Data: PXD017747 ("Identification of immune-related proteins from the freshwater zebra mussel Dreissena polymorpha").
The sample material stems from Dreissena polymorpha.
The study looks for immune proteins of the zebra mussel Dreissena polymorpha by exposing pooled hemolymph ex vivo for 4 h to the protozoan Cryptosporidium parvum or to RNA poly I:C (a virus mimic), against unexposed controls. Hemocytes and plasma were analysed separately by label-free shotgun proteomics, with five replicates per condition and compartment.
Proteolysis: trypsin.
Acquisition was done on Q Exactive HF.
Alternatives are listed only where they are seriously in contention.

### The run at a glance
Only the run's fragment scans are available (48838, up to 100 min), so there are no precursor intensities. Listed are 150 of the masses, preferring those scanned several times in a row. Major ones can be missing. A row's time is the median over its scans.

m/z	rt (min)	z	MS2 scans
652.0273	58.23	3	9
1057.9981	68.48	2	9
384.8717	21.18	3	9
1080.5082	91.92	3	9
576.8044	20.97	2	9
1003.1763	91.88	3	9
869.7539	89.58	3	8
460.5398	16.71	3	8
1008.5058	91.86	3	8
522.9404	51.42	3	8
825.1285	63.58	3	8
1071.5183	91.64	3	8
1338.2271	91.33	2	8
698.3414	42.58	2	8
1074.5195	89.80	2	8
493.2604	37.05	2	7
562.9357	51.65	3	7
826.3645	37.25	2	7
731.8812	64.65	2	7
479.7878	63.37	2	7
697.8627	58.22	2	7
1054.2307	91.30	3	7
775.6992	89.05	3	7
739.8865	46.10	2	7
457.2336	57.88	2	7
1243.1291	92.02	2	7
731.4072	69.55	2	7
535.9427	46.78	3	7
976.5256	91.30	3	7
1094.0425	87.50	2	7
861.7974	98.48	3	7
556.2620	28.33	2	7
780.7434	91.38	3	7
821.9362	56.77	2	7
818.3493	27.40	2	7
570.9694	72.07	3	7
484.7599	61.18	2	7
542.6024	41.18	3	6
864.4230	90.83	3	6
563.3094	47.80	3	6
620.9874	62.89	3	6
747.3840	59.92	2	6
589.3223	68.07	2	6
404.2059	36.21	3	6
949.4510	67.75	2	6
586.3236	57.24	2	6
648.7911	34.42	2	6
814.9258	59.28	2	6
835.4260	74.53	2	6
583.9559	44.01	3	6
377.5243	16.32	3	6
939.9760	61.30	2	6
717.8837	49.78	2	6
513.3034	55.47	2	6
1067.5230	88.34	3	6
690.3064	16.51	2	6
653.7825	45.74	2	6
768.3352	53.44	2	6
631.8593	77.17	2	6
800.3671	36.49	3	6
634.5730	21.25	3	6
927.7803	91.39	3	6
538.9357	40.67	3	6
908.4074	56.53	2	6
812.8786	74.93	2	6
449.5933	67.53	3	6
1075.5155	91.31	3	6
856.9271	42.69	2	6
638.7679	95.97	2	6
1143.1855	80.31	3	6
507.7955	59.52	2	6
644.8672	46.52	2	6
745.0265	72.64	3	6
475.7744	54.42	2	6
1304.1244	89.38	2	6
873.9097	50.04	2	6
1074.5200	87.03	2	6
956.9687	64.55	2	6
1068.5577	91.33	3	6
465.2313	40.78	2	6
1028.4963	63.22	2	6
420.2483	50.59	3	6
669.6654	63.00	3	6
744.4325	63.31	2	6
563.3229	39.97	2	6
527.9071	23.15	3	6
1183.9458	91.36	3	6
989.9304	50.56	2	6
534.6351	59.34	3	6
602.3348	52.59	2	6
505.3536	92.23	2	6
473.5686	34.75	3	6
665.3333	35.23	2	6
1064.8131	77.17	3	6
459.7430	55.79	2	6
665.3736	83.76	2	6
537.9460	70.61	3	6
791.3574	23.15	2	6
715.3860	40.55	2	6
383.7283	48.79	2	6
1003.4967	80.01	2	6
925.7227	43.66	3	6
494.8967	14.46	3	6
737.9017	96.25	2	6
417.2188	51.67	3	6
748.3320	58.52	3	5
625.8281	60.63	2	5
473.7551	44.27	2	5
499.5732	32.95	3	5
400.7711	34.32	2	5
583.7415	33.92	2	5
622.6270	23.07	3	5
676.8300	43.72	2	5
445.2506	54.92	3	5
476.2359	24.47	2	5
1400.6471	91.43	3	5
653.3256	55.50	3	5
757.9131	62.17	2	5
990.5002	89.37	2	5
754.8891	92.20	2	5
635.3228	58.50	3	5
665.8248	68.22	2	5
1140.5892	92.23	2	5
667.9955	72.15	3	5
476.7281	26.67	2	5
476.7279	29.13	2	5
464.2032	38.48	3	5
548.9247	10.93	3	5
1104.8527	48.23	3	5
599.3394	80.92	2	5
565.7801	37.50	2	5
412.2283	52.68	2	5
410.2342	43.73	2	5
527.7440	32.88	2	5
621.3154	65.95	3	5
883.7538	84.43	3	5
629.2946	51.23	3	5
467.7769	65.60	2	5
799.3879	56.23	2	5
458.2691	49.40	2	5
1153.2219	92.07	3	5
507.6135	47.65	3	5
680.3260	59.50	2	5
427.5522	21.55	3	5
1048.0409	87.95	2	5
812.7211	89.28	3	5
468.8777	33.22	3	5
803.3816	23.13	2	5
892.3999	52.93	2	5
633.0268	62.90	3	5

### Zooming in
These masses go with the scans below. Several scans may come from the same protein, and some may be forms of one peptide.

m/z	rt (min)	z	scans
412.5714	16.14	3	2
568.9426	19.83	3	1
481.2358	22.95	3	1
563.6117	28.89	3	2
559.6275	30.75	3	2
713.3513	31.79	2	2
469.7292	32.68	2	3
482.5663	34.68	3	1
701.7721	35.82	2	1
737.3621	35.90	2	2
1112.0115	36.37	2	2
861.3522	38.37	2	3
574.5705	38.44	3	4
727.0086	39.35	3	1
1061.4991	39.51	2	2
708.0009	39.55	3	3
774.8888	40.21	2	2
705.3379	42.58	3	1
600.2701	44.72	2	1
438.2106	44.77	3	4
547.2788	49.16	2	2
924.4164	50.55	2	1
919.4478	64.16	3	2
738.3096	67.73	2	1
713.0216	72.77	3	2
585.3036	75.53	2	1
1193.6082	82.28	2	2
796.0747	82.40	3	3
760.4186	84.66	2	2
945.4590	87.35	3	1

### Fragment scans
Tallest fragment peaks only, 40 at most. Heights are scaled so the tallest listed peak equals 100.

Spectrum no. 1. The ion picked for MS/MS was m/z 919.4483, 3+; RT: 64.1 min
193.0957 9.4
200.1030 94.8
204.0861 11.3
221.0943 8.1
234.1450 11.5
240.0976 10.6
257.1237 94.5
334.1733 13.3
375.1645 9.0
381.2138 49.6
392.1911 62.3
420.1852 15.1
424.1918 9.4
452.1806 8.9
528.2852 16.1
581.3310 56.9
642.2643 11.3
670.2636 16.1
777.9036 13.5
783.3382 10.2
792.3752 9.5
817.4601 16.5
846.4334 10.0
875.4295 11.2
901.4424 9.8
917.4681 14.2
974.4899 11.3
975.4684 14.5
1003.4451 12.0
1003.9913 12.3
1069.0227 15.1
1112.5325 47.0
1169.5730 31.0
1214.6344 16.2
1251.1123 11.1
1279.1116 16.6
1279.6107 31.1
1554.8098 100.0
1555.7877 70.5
Peptide: AQGYISMGDAAHPKDNPWHVSLFSK
Assignment confidence: very strong
Runners-up: none in contention
Source protein: Uncharacterized protein (DPMN_121836, A0A9D4GNJ1)
What each peak is:
ion	m/z
y13	1554.81
b2	200.10
b3	257.12
a4	392.19
y5	581.33
y3	381.21
y20^2	1112.53
y23^2 isotope	1279.61
y23^2	1279.11
y7	817.46
y10	1214.63
y19^2	1069.02
b4	420.19
y16^2	917.47
y13^2	777.90
internal GYI	334.17
y2	234.15
b3-NH3	240.10
y14^2	846.43
internal GY-CO	193.10
internal GY	221.09

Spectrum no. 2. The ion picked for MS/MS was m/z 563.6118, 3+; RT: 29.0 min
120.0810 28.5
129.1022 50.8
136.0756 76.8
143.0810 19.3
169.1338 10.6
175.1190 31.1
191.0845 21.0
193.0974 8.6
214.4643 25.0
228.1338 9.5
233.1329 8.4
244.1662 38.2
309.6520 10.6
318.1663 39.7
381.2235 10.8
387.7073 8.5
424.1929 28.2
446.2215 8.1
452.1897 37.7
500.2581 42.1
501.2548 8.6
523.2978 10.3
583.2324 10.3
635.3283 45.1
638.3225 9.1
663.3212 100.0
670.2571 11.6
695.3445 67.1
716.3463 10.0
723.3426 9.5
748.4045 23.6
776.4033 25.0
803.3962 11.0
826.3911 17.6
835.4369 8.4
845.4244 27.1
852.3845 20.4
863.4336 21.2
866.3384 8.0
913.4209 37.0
Peptide: SRAQGYISMGDAAHPK
Assignment confidence: very strong
Runners-up: none in contention
Source protein: Uncharacterized protein (DPMN_121836, A0A9D4GNJ1)
What each peak is:
ion	m/z
b6	663.32
imm(Y)	136.08
y7	695.34
y1-H2O	129.10
a6	635.33
b5	500.26
y2	244.17
y9	913.42
b8-H2O	845.42
b7	776.40
a7	748.40
b8	863.43
internal AA	143.08
y8	826.39
y3	381.22
y5	523.30
b14^2	723.34
y6	638.32
a8	835.44

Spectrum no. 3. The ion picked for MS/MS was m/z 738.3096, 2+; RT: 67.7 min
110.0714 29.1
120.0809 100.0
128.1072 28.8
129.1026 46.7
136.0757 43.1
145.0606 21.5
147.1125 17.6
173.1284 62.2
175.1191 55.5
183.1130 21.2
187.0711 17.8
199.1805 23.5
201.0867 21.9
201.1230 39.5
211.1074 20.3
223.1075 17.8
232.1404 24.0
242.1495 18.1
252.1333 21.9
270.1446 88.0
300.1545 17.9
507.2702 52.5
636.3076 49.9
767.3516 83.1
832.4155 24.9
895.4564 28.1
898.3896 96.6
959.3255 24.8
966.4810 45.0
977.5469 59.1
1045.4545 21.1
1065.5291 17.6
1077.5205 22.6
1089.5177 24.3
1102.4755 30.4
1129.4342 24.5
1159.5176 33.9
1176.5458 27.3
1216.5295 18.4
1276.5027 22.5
Peptide: GDSGGGFMMEFQGR
Assignment confidence: very strong
Runners-up: none in contention
Source protein: Uncharacterized protein (DPMN_121836, A0A9D4GNJ1)
What each peak is:
ion	m/z
imm(F)	120.08
y7	898.39
y6	767.35
y1	175.12
y4	507.27
y5	636.31
y10	1159.52
y9	1102.48
y2	232.14
a2	145.06
y8	1045.45
y11	1216.53

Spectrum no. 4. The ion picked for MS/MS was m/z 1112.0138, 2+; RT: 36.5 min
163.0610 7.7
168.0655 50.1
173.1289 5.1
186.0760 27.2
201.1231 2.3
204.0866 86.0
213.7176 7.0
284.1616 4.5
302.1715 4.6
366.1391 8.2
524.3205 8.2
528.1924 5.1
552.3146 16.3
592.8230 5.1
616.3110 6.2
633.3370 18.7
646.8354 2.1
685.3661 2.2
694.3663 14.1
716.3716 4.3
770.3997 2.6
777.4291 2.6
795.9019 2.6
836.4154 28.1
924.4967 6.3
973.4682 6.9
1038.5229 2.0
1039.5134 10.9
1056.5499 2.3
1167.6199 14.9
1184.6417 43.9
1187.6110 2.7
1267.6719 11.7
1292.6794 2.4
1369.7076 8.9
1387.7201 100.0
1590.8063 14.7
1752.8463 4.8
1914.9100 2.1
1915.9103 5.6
Peptide: SITIHPQFNK with an N-glycan of about 1038 Da, composition not settled
Assignment confidence: strong
Runners-up: none in contention
Source protein: Uncharacterized protein (DPMN_121836, A0A9D4GNJ1)
What each peak is:
ion	m/z
Y1	1387.72
HexNAc	204.09
HexNAc-2H2O	168.07
Y0	1184.64
HexNAc-H2O	186.08
y5	633.34
b5	552.31
Y2	1590.81
Y1^2	694.37
HexHexNAc	366.14
a5	524.32
b8	924.50
y5-NH3	616.31
Hex2HexNAc	528.19
Y0^2	592.82
a2	173.13
Y3	1752.85
b3	302.17
b3-H2O	284.16
y6	770.40
Y2^2	795.90
b7	777.43
b2	201.12
Y4	1914.91

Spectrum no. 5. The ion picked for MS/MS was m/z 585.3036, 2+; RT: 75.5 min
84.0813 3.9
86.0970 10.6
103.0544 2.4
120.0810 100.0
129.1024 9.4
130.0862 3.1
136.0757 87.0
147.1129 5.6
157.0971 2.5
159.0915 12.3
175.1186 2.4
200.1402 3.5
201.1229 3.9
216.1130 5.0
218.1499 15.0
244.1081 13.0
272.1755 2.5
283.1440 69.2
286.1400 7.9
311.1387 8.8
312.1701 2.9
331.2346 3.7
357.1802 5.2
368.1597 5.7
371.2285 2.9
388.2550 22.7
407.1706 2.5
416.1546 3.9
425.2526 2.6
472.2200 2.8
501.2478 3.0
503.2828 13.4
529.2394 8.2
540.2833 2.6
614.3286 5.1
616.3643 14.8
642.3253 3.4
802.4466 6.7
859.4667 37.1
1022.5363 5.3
Peptide: FYGWIDGIAK
Assignment confidence: very strong
Runners-up: none in contention
Source protein: Uncharacterized protein (DPMN_121836, A0A9D4GNJ1)
What each peak is:
ion	m/z
imm(F)	120.08
imm(Y)	136.08
a2	283.14
y8	859.47
y4	388.26
y2	218.15
y6	616.36
y5	503.28
internal GW	244.11
imm(W)	159.09
imm(L/I)	86.10
y1-H2O	129.10
b2	311.14
internal IDG	286.14
y7	802.45
b3	368.16
y1	147.11
y9	1022.54
internal GW-CO	216.11
y2-NH3	201.12
imm(K-NH3)	84.08
y3	331.23
y2-H2O	200.14
y1-NH3	130.09
y4-NH3	371.23
internal GWID	472.22
internal YGW	407.17

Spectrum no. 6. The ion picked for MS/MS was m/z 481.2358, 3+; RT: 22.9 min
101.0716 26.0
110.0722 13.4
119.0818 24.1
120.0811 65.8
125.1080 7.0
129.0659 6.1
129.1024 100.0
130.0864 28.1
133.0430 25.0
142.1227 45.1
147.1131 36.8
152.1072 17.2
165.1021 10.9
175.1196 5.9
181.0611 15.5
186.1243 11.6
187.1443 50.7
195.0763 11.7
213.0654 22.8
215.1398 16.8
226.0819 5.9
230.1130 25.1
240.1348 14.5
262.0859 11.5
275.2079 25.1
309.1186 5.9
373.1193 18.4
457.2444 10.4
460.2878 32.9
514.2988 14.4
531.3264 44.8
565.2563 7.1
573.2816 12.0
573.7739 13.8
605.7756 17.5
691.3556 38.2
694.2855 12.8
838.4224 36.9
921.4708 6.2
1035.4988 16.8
Peptide: LTQNM[Oxidation]FC[Carbamidomethyl]AGQKK
Assignment confidence: very strong
Runners-up: none in contention
Source protein: Uncharacterized protein (DPMN_121836, A0A9D4GNJ1)
What each peak is:
ion	m/z
y1-H2O	129.10
imm(F)	120.08
a2	187.14
y5	531.33
y6	691.36
y7	838.42
y1	147.11
y4	460.29
y1-NH3	130.09
imm(Q)	101.07
internal TQ	230.11
y2	275.21
imm(C(cam))	133.04
y10-NH3^2	605.78
y9-CH4SO	1035.50
b2	215.14
y5-NH3	514.30
internal NM[Oxidation]	262.09
b4	457.24
internal AG	129.07

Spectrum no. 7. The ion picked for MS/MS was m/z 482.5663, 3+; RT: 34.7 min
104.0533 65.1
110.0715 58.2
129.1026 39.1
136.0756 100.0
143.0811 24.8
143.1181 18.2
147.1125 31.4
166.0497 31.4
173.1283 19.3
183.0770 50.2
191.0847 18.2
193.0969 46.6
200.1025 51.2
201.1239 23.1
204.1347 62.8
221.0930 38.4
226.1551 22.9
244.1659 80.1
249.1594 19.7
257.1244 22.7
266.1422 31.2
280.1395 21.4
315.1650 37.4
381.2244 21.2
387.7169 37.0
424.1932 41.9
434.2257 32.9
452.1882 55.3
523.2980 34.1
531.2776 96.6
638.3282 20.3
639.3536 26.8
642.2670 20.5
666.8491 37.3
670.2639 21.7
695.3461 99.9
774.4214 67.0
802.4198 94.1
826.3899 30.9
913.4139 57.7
Compared with scan 2, the neutral mass is about 243.14 Da lighter. The peaks in common include scan 2's y2, y3, y5, y6, y7, y8 and y9. Shifted by that mass: that scan's b5 to 257.12 (b3 here).
Peptide: AQGYISMGDAAHPK
Assignment confidence: very strong
Runners-up: none in contention
Source protein: Uncharacterized protein (DPMN_121836, A0A9D4GNJ1)
What each peak is:
ion	m/z
imm(Y)	136.08
y7	695.35
y2	244.17
imm(M)	104.05
imm(H)	110.07
y9	913.41
b2	200.10
b2-NH3	183.08
internal GY-CO	193.10
y1-H2O	129.10
internal GY	221.09
y5	523.30
y1	147.11
y8	826.39
internal AA	143.08
internal IS	201.12
y2-H2O	226.16
b3	257.12
internal AAH	280.14
y3	381.22
y6	638.33
internal IS-CO	173.13

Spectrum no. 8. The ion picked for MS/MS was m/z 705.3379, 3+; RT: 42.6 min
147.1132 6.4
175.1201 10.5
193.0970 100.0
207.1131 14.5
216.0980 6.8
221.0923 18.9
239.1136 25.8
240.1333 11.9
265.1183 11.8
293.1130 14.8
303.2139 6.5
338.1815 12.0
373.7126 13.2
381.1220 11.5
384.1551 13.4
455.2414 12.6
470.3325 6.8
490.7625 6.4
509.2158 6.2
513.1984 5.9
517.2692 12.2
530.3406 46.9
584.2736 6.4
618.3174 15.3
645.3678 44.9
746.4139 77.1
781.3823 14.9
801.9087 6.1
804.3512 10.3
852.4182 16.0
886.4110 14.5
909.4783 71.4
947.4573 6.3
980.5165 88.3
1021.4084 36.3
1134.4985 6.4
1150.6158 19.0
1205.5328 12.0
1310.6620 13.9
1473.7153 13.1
Peptide: GYYEKYC[Carbamidomethyl]GIAYTDQVRK
Assignment confidence: very strong
Runners-up: none in contention
Source protein: Uncharacterized protein (DPMN_121836, A0A9D4GNJ1)
What each peak is:
ion	m/z
a2	193.10
y8	980.52
y6	746.41
y7	909.48
y4	530.34
y5	645.37
b8	1021.41
y10	1150.62
b2	221.09
internal YE	293.11
y11	1310.66
b3	384.16
y6^2	373.71
y12	1473.72
y7^2	455.24
b10	1205.53
internal YT	265.12
internal YC[Carbamidomethyl]G	381.12
b6	804.35
y2	303.21
y8^2	490.76
b9	1134.50
internal YYEK	584.27
y1	147.11
y15^2	947.46
internal KYC[Carbamidomethyl]G	509.22
b4	513.20

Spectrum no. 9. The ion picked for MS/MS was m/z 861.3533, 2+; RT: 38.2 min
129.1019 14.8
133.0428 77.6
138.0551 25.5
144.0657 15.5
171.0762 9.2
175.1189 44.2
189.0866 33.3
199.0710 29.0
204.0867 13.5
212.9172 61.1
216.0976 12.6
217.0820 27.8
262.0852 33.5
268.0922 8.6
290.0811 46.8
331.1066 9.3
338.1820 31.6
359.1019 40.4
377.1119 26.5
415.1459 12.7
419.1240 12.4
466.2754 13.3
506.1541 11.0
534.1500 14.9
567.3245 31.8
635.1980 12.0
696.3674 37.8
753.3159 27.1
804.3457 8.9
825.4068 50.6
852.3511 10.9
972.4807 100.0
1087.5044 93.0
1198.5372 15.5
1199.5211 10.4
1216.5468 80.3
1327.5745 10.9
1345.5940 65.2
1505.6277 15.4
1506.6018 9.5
Peptide: DTC[Carbamidomethyl]EEDFEETKYR
Assignment confidence: very strong
Runners-up: none in contention
Source protein: Uncharacterized protein (DPMN_121836, A0A9D4GNJ1)
What each peak is:
ion	m/z
y7	972.48
y8	1087.50
y9	1216.55
imm(C(cam))	133.04
y10	1345.59
y6	825.41
internal C[Carbamidomethyl]E	290.08
y1	175.12
b3-H2O	359.10
y5	696.37
internal TC[Carbamidomethyl]	262.09
a2	189.09
y4	567.32
y2	338.18
b2-H2O	199.07
b2	217.08
y11^2	753.32
b3	377.11
y9-H2O	1198.54
y11	1505.63
internal C[Carbamidomethyl]EED	534.15
y3	466.28
internal C[Carbamidomethyl]EE	419.12
b5	635.20
b4	506.15
y10-H2O	1327.57
parent-H2O^2	852.35
y9-NH3	1199.52

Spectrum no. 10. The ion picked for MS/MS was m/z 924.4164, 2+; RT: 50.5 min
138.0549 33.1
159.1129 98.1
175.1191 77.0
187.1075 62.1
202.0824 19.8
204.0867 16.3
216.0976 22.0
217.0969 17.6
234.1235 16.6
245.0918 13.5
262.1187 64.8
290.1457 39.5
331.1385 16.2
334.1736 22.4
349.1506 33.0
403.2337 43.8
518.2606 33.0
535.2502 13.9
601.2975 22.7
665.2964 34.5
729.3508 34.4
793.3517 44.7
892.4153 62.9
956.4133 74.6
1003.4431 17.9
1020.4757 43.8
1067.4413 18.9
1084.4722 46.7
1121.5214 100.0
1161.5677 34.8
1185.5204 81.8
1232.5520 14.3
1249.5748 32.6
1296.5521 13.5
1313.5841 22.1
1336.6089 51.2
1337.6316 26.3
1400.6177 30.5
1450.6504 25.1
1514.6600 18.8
Peptide: unknown

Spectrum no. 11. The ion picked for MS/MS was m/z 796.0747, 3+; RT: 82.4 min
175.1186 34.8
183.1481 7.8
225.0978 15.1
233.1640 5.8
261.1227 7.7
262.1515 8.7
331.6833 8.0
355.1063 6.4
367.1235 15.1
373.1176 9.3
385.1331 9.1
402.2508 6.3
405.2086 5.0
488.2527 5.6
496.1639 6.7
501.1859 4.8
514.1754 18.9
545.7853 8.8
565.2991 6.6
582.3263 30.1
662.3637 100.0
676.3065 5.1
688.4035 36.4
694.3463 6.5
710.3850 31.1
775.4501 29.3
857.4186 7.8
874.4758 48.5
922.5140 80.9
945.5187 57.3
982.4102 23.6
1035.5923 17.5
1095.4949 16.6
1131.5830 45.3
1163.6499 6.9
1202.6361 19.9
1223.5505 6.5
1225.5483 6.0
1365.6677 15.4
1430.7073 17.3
Peptide: [Gln->pyro-Glu]-QGSEEQPKDLQQIFLPYVQR
Assignment confidence: very strong
Runners-up: none in contention
Source protein: Uncharacterized protein (DPMN_121836, A0A9D4GNJ1)
What each peak is:
ion	m/z
y5	662.36
y7	922.51
y1	175.12
internal PKDLQQ	710.39
y9^2	582.33
y6	775.45
b9	982.41
b5	514.18
y8	1035.59
b10	1095.49
b4-H2O	367.12
b4	385.13
y5^2	331.68
internal PY	261.12
y9	1163.65
b5-H2O	496.16
y4	565.30
b11	1223.55
y3	402.25
b12^2	676.31

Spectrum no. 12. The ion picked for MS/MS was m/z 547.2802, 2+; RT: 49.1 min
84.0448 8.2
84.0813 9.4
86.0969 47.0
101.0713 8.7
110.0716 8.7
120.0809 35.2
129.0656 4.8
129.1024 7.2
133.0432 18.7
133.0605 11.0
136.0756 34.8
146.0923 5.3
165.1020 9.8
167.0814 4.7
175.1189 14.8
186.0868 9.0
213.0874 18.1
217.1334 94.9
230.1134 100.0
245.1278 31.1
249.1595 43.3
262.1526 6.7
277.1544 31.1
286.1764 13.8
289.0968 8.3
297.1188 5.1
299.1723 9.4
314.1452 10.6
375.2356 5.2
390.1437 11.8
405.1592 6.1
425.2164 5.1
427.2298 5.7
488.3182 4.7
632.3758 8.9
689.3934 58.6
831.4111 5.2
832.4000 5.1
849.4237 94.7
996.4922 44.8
Peptide: PFC[Carbamidomethyl]GGSLISR
Assignment confidence: very strong
Runners-up: none in contention
Source protein: Uncharacterized protein (DPMN_121836, A0A9D4GNJ1)
What each peak is:
ion	m/z
a2	217.13
y8	849.42
y7	689.39
imm(L/I)	86.10
y9	996.49
imm(F)	120.08
b2	245.13
imm(C(cam))	133.04
y1	175.12
y6	632.38
y2	262.15
b3	405.16
y8-H2O	831.41
y3	375.24
b8	832.40
y8^2	425.22
y4	488.32

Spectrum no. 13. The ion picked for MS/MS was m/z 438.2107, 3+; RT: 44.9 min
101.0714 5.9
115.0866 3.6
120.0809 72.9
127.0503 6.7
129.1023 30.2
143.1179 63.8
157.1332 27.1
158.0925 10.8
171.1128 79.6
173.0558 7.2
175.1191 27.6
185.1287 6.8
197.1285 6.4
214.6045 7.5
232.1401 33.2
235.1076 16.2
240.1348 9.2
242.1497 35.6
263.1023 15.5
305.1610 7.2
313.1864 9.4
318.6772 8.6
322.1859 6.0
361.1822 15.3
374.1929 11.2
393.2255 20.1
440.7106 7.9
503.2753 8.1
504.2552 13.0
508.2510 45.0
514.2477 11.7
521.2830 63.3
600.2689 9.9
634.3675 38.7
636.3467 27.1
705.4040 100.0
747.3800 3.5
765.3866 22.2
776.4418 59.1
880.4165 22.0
Peptide: IGDFDEKFEGR
Assignment confidence: very strong
Runners-up: none in contention
Source protein: Uncharacterized protein (DPMN_121836, A0A9D4GNJ1)
What each peak is:
ion	m/z
b2	171.11
imm(F)	120.08
a2	143.12
y4	508.25
y2	232.14
y1	175.12
y5	636.35
y6	765.39
y7	880.42
internal DF-CO	235.11
internal DF	263.10
y3	361.18
y8^2	514.25
y6-H2O^2	374.19
y1-NH3	158.09
y10^2	600.27
y5^2	318.68
y7^2	440.71
internal GD	173.06
y6-H2O	747.38

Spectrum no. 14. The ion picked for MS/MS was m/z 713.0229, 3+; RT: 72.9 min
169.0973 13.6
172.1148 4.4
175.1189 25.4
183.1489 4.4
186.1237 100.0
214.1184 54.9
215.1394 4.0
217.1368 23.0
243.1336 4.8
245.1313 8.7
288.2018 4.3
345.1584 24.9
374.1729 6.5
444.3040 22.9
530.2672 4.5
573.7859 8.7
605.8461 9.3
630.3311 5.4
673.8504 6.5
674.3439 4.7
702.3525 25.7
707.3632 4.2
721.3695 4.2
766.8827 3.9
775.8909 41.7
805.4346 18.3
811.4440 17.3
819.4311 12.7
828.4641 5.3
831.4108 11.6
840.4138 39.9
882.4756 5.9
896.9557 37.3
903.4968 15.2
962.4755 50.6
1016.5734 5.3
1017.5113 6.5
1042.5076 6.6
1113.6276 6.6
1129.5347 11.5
Peptide: NVMIEFGSLSC[Carbamidomethyl]APTADLRR
Assignment confidence: very strong
Runners-up: none in contention
Source protein: Uncharacterized protein (DPMN_121836, A0A9D4GNJ1)
What each peak is:
ion	m/z
a2	186.12
b2	214.12
y17^2	962.48
y14^2	775.89
y15^2	840.41
y16^2	896.96
y13^2	702.35
y1	175.12
b3	345.16
internal MI-CO	217.14
y3	444.30
y7-NH3	811.44
internal AP	169.10
y15-H2O^2	831.41
y10-NH3	1129.53
internal MI	245.13
y10^2	573.79
y9-NH3	1042.51
internal MIE	374.17
y12^2	673.85
y8-NH3	882.48
y11^2	630.33
y7	828.46
internal IE	243.13
y9^2	530.27
internal IE-CO	215.14
y14-H2O^2	766.88

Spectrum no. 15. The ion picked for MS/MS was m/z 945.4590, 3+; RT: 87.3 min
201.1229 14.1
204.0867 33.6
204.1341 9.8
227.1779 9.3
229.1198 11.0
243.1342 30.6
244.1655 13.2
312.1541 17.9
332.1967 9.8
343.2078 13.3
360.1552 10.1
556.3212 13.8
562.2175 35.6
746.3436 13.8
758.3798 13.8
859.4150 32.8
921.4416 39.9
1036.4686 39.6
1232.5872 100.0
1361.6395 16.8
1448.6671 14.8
Peptide: TAPFDSDIALLELSEPVDYSDNVRPA
Assignment confidence: strong
Runners-up: none in contention
Source protein: Uncharacterized protein (DPMN_121836, A0A9D4GNJ1)
What each peak is:
ion	m/z
y11	1232.59
y8	921.44
y9	1036.47
internal PFDSD	562.22
internal LE	243.13
internal PVD	312.15
y12	1361.64
y13	1448.67
internal LS	201.12
y7	758.38
y5	556.32
y3	343.21
internal DI	229.12
internal PFD	360.16

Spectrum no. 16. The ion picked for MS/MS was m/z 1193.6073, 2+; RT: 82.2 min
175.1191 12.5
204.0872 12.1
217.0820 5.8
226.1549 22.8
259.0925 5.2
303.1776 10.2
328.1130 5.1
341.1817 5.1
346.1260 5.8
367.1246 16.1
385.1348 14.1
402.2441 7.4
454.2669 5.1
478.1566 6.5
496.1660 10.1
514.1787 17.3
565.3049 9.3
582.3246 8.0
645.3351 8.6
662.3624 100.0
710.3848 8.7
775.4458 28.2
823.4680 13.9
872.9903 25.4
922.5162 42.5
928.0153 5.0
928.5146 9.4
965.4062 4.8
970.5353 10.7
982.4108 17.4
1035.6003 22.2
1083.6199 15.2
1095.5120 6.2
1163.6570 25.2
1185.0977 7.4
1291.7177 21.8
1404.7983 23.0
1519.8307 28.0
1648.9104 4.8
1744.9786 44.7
The same neutral mass as scan 11, at another charge and at about the same time. Recurring here: scan 11's y1, y3, y4, y5, y6, y7, y8 and y9.
Peptide: [Gln->pyro-Glu]-QGSEEQPKDLQQIFLPYVQR
Assignment confidence: very strong
Runners-up: none in contention
Source protein: Uncharacterized protein (DPMN_121836, A0A9D4GNJ1)
What each peak is:
ion	m/z
y5	662.36
y14	1744.98
y7	922.52
y6	775.45
y12	1519.83
y14^2	872.99
y9	1163.66
y11	1404.80
internal PK	226.15
y8	1035.60
y10	1291.72
b9	982.41
b5	514.18
b4-H2O	367.12
b4	385.13
y1	175.12
y2	303.18
b5-H2O	496.17
y15-NH3^2	928.51
y4	565.30
internal PKDLQQ	710.38
y5-NH3	645.34
internal PKDLQ	582.32
parent-NH3^2	1185.10
y3	402.24
internal SEE	346.13
internal SE	217.08
internal EE	259.09
internal PKDL	454.27
internal PKD	341.18
internal SEE-H2O	328.11
y15-H2O^2	928.02

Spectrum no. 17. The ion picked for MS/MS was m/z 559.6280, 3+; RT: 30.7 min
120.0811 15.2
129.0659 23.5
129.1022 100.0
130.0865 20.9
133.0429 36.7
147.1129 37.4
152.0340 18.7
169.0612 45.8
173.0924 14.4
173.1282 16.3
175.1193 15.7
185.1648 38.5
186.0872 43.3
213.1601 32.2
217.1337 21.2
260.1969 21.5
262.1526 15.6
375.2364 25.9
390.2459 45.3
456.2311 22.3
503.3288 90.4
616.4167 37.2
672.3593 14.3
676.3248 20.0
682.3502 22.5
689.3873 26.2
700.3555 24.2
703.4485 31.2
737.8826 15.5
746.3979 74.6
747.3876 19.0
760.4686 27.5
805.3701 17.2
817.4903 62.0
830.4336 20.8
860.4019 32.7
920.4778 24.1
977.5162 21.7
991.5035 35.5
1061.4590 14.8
Peptide: GQNRPFC[Carbamidomethyl]GGSLISRK
Assignment confidence: very strong
Runners-up: none in contention
Source protein: Uncharacterized protein (DPMN_121836, A0A9D4GNJ1)
What each peak is:
ion	m/z
y1-H2O	129.10
y4	503.33
y13^2	746.40
y8	817.49
b2-NH3	169.06
y3	390.25
b2	186.09
y1	147.11
y5	616.42
imm(C(cam))	133.04
y6	703.45
y7	760.47
b6	700.36
b6-H2O	682.35
b4	456.23
y9	977.52
y1-NH3	130.09
y13-NH3^2	737.88
imm(F)	120.08
b10	1061.46
a6	672.36

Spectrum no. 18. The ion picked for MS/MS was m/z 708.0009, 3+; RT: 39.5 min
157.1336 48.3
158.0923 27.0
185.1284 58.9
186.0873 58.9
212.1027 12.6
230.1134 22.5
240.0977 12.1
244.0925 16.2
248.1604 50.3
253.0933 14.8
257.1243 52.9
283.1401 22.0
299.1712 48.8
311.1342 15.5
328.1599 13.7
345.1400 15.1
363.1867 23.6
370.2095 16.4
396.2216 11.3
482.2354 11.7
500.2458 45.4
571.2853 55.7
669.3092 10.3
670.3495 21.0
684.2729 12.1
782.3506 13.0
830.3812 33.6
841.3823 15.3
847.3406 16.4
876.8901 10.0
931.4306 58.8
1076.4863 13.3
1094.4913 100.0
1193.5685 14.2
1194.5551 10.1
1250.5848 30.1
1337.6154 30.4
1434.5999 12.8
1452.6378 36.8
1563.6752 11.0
Peptide: IANAATQDSGVYTC[Carbamidomethyl]VAHDTK
Assignment confidence: very strong
Runners-up: none in contention
Source protein: Uncharacterized protein (DPMN_121836, A0A9D4GNJ1)
What each peak is:
ion	m/z
y9	1094.49
b2	185.13
internal AN	186.09
y8	931.43
y5	571.29
internal ANA	257.12
y2	248.16
b3	299.17
a2	157.13
y4	500.25
b14	1452.64
y7	830.38
y12	1337.62
y11	1250.58
internal AN-CO	158.09
y3	363.19
internal TQ	230.11
b7	670.35
b4	370.21
internal QD	244.09
y15^2	841.38
internal TQD	345.14
internal HD	253.09
y10	1193.57
internal ANAA	328.16
y9-H2O	1076.49
internal TQ-H2O	212.10
y4-H2O	482.24
y14-NH3	1563.68
y12^2	669.31
y16^2	876.89

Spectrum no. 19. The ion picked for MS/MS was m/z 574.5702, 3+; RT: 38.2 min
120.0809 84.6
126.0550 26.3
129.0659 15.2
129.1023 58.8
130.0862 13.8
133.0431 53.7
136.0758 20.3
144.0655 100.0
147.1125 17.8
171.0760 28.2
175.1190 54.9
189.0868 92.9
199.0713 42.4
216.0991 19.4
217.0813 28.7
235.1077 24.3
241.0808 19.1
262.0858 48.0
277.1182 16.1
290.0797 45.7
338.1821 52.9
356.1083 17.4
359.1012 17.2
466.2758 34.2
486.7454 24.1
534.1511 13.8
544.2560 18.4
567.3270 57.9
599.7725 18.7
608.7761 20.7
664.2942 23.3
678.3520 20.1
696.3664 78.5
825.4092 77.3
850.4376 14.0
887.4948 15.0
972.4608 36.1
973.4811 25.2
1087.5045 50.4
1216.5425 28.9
Same neutral mass as scan 9, at another charge and at about the same time. Recurring here: that scan's y1, y2, y3, y4, y5, y6, y8 and y9.
Peptide: DTC[Carbamidomethyl]EEDFEETKYR
Assignment confidence: very strong
Runners-up: none in contention
Source protein: Uncharacterized protein (DPMN_121836, A0A9D4GNJ1)
What each peak is:
ion	m/z
a2	189.09
imm(F)	120.08
y5	696.37
y6	825.41
y4	567.33
y1	175.12
imm(C(cam))	133.04
y2	338.18
y8	1087.50
internal TC[Carbamidomethyl]	262.09
internal C[Carbamidomethyl]E	290.08
b2-H2O	199.07
y3	466.28
y9	1216.54
b2	217.08
y7^2	486.75
y10-H2O^2	664.29
y9^2	608.78
imm(Y)	136.08
y5-H2O	678.35
y9-H2O^2	599.77
y8^2	544.26
b3-H2O	359.10
internal FE	277.12
internal C[Carbamidomethyl]EED	534.15

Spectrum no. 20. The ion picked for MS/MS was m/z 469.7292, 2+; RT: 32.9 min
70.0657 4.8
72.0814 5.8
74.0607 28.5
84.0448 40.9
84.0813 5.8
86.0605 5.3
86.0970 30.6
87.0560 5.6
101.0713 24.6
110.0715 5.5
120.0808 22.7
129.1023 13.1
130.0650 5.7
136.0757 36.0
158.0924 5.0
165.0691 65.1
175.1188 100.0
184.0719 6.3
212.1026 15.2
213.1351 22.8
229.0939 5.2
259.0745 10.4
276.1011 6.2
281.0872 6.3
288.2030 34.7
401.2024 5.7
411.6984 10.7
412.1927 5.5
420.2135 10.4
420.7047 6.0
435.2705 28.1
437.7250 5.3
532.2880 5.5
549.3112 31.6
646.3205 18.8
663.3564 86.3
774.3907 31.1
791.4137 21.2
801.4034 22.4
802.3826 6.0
Peptide: M[Oxidation]QNNFLR
Assignment confidence: very strong
Runners-up: none in contention
Source protein: Uncharacterized protein (DPMN_121836, A0A9D4GNJ1)
What each peak is:
ion	m/z
y1	175.12
y5	663.36
imm(Q-NH3)	84.04
y2	288.20
y4	549.31
y6-NH3	774.39
imm(L/I)	86.10
y3	435.27
imm(Q)	101.07
imm(F)	120.08
y6	791.41
b2-CH4SO	212.10
b2-NH3	259.07
b2	276.10
imm(N)	87.06
y4-NH3	532.29
internal NN	229.09
y1-NH3	158.09

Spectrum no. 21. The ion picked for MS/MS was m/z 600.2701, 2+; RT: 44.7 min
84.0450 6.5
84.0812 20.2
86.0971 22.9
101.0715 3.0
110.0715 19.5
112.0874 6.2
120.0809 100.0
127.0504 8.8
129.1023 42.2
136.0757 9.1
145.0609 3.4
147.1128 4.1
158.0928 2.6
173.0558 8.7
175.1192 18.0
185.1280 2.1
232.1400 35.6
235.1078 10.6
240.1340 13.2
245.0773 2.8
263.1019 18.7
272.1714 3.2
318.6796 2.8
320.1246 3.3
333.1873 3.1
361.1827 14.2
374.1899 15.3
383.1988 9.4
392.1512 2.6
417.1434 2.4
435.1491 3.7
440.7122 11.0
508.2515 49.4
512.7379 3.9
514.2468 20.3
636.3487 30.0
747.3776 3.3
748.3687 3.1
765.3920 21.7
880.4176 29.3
Relative to scan 13, this peptide measures about 113.08 Da lighter. Recurring here: that scan's y3, y4, y5, y5^2, y6, y7, y7^2 and y8^2.
Peptide: GDFDEKFEGR
Assignment confidence: very strong
Runners-up: none in contention
Source protein: Uncharacterized protein (DPMN_121836, A0A9D4GNJ1)
What each peak is:
ion	m/z
imm(F)	120.08
y4	508.25
y2	232.14
y5	636.35
y7	880.42
y6	765.39
y8^2	514.25
imm(K-NH3)	84.08
internal DF	263.10
y1	175.12
y6-H2O^2	374.19
y3	361.18
y7^2	440.71
internal DF-CO	235.11
y6^2	383.20
b2	173.06
imm(E-H2O)	84.05
imm(R-NH3)	112.09
b4	435.15
a2	145.06
b3	320.12
y6-H2O	747.38
y6-NH3	748.37
internal DE	245.08
y5^2	318.68
y1-NH3	158.09
b4-H2O	417.14

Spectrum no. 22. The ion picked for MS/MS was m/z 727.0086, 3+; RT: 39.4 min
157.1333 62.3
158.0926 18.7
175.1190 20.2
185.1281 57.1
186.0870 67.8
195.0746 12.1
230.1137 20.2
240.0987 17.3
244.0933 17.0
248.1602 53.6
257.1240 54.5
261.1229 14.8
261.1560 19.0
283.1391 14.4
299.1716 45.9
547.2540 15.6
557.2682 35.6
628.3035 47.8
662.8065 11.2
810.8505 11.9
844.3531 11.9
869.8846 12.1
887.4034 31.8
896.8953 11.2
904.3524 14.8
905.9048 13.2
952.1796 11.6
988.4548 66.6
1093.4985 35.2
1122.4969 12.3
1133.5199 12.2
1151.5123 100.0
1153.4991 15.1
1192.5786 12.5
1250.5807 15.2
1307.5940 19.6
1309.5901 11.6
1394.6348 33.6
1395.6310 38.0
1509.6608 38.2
Compared with scan 18, this peptide measures about 57.02 Da heavier. Shared peaks include scan 18's b2, b3 and y2. Moved by the same mass: that scan's y4 to 557.27, y5 to 628.30, y7 to 887.40, y8 to 988.45, y9 to 1151.51.
Peptide: IANAATQDSGVYTC[Carbamidomethyl]VAH[Carbamidomethyl]DTK
Assignment confidence: moderate
Runners-up: none in contention
Source protein: Uncharacterized protein (DPMN_121836, A0A9D4GNJ1), if the peptide is right
What each peak is:
ion	m/z
y9	1151.51
internal AN	186.09
y8	988.45
a2	157.13
b2	185.13
internal ANA	257.12
y2	248.16
y5	628.30
b3	299.17
y13	1509.66
y12 isotope	1395.63
y4	557.27
y12	1394.63
y7	887.40
internal TQ	230.11
y11	1307.59
internal AN-CO	158.09
internal QD	244.09
y10	1250.58
y15^2	869.88
y14-NH3^2	810.85
y16-NH3^2	896.90

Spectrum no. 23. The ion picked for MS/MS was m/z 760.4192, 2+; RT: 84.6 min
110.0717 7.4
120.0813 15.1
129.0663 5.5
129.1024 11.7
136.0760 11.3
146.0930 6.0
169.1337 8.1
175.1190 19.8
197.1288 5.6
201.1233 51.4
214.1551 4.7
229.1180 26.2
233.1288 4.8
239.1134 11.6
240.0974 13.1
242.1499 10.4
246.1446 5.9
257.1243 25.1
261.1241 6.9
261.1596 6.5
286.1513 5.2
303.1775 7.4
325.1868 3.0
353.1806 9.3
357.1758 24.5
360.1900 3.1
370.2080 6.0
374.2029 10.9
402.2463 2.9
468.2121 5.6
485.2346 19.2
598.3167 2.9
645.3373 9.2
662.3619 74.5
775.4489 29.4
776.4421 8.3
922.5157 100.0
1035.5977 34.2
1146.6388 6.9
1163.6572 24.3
Relative to scan 16, this peptide measures about 866.38 Da lighter. Recurring here: scan 16's y1, y2, y3, y5, y6, y7, y8 and y9.
Peptide: DLQQIFLPYVQR
Assignment confidence: very strong
Runners-up: none in contention
Source protein: Uncharacterized protein (DPMN_121836, A0A9D4GNJ1)
What each peak is:
ion	m/z
y7	922.52
y5	662.36
a2	201.12
y8	1035.60
y6	775.45
b2	229.12
internal QQ	257.12
b3	357.18
y9	1163.66
y1	175.12
b4	485.23
imm(F)	120.08
imm(Y)	136.08
internal LQ	242.15
y5-NH3	645.34
y2	303.18
internal PY	261.12
y9-NH3	1146.64
internal IF	261.16
internal LQQ	370.21
b4-NH3	468.21
y2-NH3	286.15
internal PY-CO	233.13
internal LQ-CO	214.16
internal PYV	360.19
y3	402.25
b5	598.32

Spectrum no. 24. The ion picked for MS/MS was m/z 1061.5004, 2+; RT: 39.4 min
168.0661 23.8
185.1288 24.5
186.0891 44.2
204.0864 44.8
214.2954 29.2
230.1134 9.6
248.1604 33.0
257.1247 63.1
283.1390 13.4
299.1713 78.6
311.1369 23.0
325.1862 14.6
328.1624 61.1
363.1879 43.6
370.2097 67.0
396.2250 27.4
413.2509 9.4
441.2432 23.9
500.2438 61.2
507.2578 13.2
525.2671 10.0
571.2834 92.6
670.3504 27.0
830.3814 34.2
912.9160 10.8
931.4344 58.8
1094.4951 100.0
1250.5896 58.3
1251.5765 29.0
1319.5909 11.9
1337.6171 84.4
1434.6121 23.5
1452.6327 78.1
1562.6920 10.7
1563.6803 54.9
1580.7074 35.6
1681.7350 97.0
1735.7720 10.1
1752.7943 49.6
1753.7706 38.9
The same neutral mass as scan 18, in a different charge state and at about the same time. The peaks in common include that scan's y3, y4, y5, y7, y8, y9, y11 and y12.
Peptide: IANAATQDSGVYTC[Carbamidomethyl]VAHDTK
Assignment confidence: very strong
Runners-up: none in contention
Source protein: Uncharacterized protein (DPMN_121836, A0A9D4GNJ1)
What each peak is:
ion	m/z
y9	1094.50
y15	1681.74
y5	571.28
y12	1337.62
b3	299.17
b14	1452.63
b4	370.21
internal ANA	257.12
y4	500.24
internal ANAA	328.16
y8	931.43
y11	1250.59
y14-NH3	1563.68
y16	1752.79
internal AN	186.09
y3	363.19
y14	1580.71
y7	830.38
y2	248.16
b7	670.35
b2	185.13
b5	441.24
b14-H2O	1434.61
y12-H2O	1319.59
y14-H2O	1562.69
y16-NH3	1735.77
b6-NH3	525.27
internal TQ	230.11
a5	413.25

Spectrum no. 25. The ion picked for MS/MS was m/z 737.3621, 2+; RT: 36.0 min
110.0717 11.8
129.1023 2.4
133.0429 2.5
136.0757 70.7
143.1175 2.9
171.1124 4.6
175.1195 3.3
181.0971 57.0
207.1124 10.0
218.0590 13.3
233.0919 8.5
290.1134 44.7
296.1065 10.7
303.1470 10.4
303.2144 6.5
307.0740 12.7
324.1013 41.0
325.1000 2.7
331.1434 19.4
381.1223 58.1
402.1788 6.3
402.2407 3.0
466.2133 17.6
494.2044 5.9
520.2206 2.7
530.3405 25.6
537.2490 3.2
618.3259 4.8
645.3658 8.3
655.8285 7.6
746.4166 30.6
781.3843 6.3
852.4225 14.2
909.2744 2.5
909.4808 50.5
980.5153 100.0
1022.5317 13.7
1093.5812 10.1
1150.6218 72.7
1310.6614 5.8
Against scan 8, the neutral mass is about 640.28 Da lighter. The peaks in common include that scan's y2, y4, y5, y6, y7, y8, y10 and y11. Moved by the same mass: that scan's b8 to 381.12 (b3 here), b9 to 494.20 (b4 here).
Peptide: YC[Carbamidomethyl]GIAYTDQVRK
Assignment confidence: very strong
Runners-up: none in contention
Source protein: Uncharacterized protein (DPMN_121836, A0A9D4GNJ1)
What each peak is:
ion	m/z
y8	980.52
y10	1150.62
imm(Y)	136.08
b3	381.12
y7	909.48
b2	324.10
y6	746.42
y4	530.34
internal C[Carbamidomethyl]GI	331.14
a4	466.21
internal C[Carbamidomethyl]G	218.06
a2	296.11
y5	645.37
y11^2	655.83
y2	303.21
internal C[Carbamidomethyl]GIA	402.18
b4	494.20
y11	1310.66
internal GI	171.11
internal GI-CO	143.12
imm(C(cam))	133.04
y1-H2O	129.10

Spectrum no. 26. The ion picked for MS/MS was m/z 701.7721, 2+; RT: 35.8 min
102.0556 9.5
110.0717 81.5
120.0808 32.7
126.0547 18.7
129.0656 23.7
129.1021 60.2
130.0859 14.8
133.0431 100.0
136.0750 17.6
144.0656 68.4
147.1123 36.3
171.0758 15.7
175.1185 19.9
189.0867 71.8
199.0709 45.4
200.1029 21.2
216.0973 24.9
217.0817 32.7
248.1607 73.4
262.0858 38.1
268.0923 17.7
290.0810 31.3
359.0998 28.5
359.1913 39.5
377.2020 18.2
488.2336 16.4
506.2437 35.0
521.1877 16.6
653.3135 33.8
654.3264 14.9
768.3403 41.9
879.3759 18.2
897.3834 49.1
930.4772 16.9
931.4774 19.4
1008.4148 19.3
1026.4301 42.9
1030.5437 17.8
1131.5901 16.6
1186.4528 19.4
Compared with scan 19, this peptide measures about 319.16 Da lighter. The peaks in common include scan 19's b2. Moved by the same mass: scan 19's y3 to 147.11 (y1 here), y4 to 248.16 (y2 here), y5 to 377.20 (y3 here), y6 to 506.24 (y4 here), y8 to 768.34 (y6 here).
Peptide: DTC[Carbamidomethyl]EEDFEETK
Assignment confidence: very strong
Runners-up: none in contention
Source protein: Uncharacterized protein (DPMN_121836, A0A9D4GNJ1)
What each peak is:
ion	m/z
imm(C(cam))	133.04
y2	248.16
a2	189.09
y1-H2O	129.10
y7	897.38
b2-H2O	199.07
y8	1026.43
y6	768.34
y3-H2O	359.19
internal TC[Carbamidomethyl]	262.09
y1	147.11
y4	506.24
y5	653.31
imm(F)	120.08
b2	217.08
internal C[Carbamidomethyl]E	290.08
b3-H2O	359.10
y9	1186.45
y8-H2O	1008.41
y7-H2O	879.38
y3	377.20
internal EEDF	521.19
y4-H2O	488.23
y1-NH3	130.09
imm(E)	102.06

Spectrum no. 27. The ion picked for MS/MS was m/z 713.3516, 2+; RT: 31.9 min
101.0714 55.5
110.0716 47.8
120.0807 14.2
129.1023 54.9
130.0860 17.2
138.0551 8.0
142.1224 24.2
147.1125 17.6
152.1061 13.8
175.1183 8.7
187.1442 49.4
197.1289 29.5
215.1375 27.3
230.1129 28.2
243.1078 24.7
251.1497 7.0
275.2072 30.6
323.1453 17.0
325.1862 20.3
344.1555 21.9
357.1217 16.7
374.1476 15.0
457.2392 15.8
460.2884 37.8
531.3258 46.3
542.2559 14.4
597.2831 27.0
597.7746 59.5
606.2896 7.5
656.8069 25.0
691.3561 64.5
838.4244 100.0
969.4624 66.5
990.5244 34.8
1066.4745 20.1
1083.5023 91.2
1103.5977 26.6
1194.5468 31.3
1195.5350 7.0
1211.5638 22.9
Relative to scan 6, this peptide measures about 16.00 Da lighter. Recurring here: scan 6's b2, b4, y1, y2, y4, y5, y6 and y7.
Peptide: LTQNMFC[Carbamidomethyl]AGQKK
Assignment confidence: very strong
Runners-up: none in contention
Source protein: Uncharacterized protein (DPMN_121836, A0A9D4GNJ1)
What each peak is:
ion	m/z
y7	838.42
y9	1083.50
y8	969.46
y6	691.36
y10-NH3^2	597.77
imm(Q)	101.07
y1-H2O	129.10
a2	187.14
y5	531.33
y4	460.29
y10-NH3	1194.55
y2	275.21
b2-H2O	197.13
internal TQ	230.11
b2	215.14
y11^2	656.81
internal QN	243.11
y10	1211.56
internal TQN	344.16
b3-H2O	325.19
y9-NH3	1066.47
y1	147.11
y1-NH3	130.09
b4	457.24
internal QNM	374.15
y9^2	542.26
imm(F)	120.08
y10^2	606.29

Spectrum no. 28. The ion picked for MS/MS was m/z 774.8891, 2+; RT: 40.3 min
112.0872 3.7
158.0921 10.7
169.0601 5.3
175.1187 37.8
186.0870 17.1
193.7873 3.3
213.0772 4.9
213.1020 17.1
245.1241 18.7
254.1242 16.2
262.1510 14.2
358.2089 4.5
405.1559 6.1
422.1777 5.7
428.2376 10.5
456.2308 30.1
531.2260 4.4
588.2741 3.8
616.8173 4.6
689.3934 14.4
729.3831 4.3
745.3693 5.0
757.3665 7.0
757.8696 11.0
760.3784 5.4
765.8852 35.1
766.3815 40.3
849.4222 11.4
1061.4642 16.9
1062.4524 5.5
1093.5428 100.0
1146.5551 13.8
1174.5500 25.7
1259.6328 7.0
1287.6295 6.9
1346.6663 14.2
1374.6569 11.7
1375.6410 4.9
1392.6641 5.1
Compared with scan 17, the neutral mass is about 128.10 Da lighter. Recurring here: scan 17's b2, b4 and b10. Moved by the same mass: scan 17's y3 to 262.15 (y2 here), y8 to 689.39 (y7 here), y9 to 849.42 (y8 here).
Peptide: GQNRPFC[Carbamidomethyl]GGSLISR
Assignment confidence: very strong
Runners-up: none in contention
Source protein: Uncharacterized protein (DPMN_121836, A0A9D4GNJ1)
What each peak is:
ion	m/z
y10	1093.54
parent-NH3^2	766.38
y1	175.12
parent-H2O^2	765.89
b4	456.23
b11	1174.55
y2-NH3	245.12
b2	186.09
b10	1061.46
y7	689.39
y2	262.15
y12-NH3	1346.67
b13	1374.66
y8	849.42
a2	158.09
a4	428.24
a12	1259.63
b12	1287.63
internal PFC[Carbamidomethyl]	405.16
b7-NH3^2	422.18
b2-NH3	169.06
y11-NH3^2	616.82
y3-NH3	358.21
imm(R-NH3)	112.09

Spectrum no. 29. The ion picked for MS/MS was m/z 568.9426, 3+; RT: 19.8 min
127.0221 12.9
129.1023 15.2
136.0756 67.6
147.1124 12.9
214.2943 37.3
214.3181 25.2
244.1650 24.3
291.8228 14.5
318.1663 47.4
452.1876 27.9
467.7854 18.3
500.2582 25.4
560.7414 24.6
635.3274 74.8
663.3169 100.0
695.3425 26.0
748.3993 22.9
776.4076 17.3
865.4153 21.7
Against scan 2, this peptide measures about 15.99 Da heavier. Shared peaks include that scan's b5, b6, b7, y2 and y7.
Peptide: SRAQGYISM[Oxidation]GDAAHPK
Assignment confidence: strong
Runners-up: none in contention
Source protein: Uncharacterized protein (DPMN_121836, A0A9D4GNJ1)
What each peak is:
ion	m/z
b6	663.32
a6	635.33
imm(Y)	136.08
y7	695.34
b5	500.26
y2	244.17
y9-CH4SO	865.42
b7	776.41
y1-H2O	129.10
y1	147.11

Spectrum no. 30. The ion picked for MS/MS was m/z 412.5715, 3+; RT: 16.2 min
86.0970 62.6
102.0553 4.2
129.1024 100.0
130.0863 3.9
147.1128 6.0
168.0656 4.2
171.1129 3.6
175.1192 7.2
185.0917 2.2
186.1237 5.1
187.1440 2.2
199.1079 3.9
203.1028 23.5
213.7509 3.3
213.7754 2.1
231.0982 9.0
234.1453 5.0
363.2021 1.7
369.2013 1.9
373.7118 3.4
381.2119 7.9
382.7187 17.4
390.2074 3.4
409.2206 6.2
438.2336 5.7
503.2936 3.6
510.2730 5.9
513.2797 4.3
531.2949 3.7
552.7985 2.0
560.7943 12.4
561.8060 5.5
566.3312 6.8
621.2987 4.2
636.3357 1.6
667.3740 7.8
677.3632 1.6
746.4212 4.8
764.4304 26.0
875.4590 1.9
Peptide: IKTEPTGKFSK
Assignment confidence: very strong
Runners-up: none in contention
Source protein: Uncharacterized protein (DPMN_121836, A0A9D4GNJ1)
What each peak is:
ion	m/z
y1-H2O	129.10
imm(L/I)	86.10
y7	764.43
internal TE-CO	203.10
y7^2	382.72
internal TE	231.10
y3	381.21
y6	667.37
y5	566.33
y1	147.11
y8-H2O^2	438.23
y10^2	561.81
internal GK	186.12
y2	234.15
y7-H2O	746.42
imm(E)	102.06
y1-NH3	130.09
internal PT	199.11
internal PTGKF	531.29
internal PT-CO	171.11
y7-H2O^2	373.71
y10-H2O^2	552.80
y8-H2O	875.46
y3-H2O	363.20

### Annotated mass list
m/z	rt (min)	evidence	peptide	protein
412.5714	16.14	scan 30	IKTEPTGKFSK	Uncharacterized protein (A0A9D4GNJ1)
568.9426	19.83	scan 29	SRAQGYISM[Oxidation]GDAAHPK	Uncharacterized protein (A0A9D4GNJ1)
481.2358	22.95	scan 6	LTQNM[Oxidation]FC[Carbamidomethyl]AGQKK	Uncharacterized protein (A0A9D4GNJ1)
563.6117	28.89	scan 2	SRAQGYISMGDAAHPK	Uncharacterized protein (A0A9D4GNJ1)
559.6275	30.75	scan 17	GQNRPFC[Carbamidomethyl]GGSLISRK	Uncharacterized protein (A0A9D4GNJ1)
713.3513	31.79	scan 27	LTQNMFC[Carbamidomethyl]AGQKK	Uncharacterized protein (A0A9D4GNJ1)
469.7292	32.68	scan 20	M[Oxidation]QNNFLR	Uncharacterized protein (A0A9D4GNJ1)
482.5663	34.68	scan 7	AQGYISMGDAAHPK	Uncharacterized protein (A0A9D4GNJ1)
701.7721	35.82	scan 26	DTC[Carbamidomethyl]EEDFEETK	Uncharacterized protein (A0A9D4GNJ1)
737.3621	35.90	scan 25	YC[Carbamidomethyl]GIAYTDQVRK	Uncharacterized protein (A0A9D4GNJ1)
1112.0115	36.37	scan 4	SITIHPQFNK plus an N-glycan near 1038 Da; its composition is open	Uncharacterized protein (A0A9D4GNJ1)
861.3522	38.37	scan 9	DTC[Carbamidomethyl]EEDFEETKYR	Uncharacterized protein (A0A9D4GNJ1)
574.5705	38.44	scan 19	DTC[Carbamidomethyl]EEDFEETKYR	Uncharacterized protein (A0A9D4GNJ1)
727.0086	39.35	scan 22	IANAATQDSGVYTC[Carbamidomethyl]VAH[Carbamidomethyl]DTK (uncertain)	Uncharacterized protein (A0A9D4GNJ1), if the peptide is right
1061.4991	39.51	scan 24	IANAATQDSGVYTC[Carbamidomethyl]VAHDTK	Uncharacterized protein (A0A9D4GNJ1)
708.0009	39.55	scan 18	IANAATQDSGVYTC[Carbamidomethyl]VAHDTK	Uncharacterized protein (A0A9D4GNJ1)
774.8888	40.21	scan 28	GQNRPFC[Carbamidomethyl]GGSLISR	Uncharacterized protein (A0A9D4GNJ1)
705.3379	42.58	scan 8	GYYEKYC[Carbamidomethyl]GIAYTDQVRK	Uncharacterized protein (A0A9D4GNJ1)
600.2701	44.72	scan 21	GDFDEKFEGR	Uncharacterized protein (A0A9D4GNJ1)
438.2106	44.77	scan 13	IGDFDEKFEGR	Uncharacterized protein (A0A9D4GNJ1)
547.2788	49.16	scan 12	PFC[Carbamidomethyl]GGSLISR	Uncharacterized protein (A0A9D4GNJ1)
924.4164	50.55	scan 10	unlabelled	-
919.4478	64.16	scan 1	AQGYISMGDAAHPKDNPWHVSLFSK	Uncharacterized protein (A0A9D4GNJ1)
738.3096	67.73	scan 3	GDSGGGFMMEFQGR	Uncharacterized protein (A0A9D4GNJ1)
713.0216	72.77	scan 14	NVMIEFGSLSC[Carbamidomethyl]APTADLRR	Uncharacterized protein (A0A9D4GNJ1)
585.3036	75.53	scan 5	FYGWIDGIAK	Uncharacterized protein (A0A9D4GNJ1)
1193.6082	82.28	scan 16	[Gln->pyro-Glu]-QGSEEQPKDLQQIFLPYVQR	Uncharacterized protein (A0A9D4GNJ1)
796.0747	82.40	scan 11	[Gln->pyro-Glu]-QGSEEQPKDLQQIFLPYVQR	Uncharacterized protein (A0A9D4GNJ1)
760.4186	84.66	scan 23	DLQQIFLPYVQR	Uncharacterized protein (A0A9D4GNJ1)
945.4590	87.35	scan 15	TAPFDSDIALLELSEPVDYSDNVRPA	Uncharacterized protein (A0A9D4GNJ1)

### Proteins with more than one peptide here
- Scans 1, 2, 3, 4, 5, 6, 7, 8, 9, 11, 12, 13, 14, 15, 16, 17, 18, 19, 20, 21, 23, 24, 25, 26, 27, 28, 29 and 30: 23 peptides of Uncharacterized protein (DPMN_121836, A0A9D4GNJ1). These scans cover residues 32-42, 105-142, 158-216, 237-255, 259-294, 324-368, 377-390 and 420-429 of its 442 residues. Scan 22 may belong here too.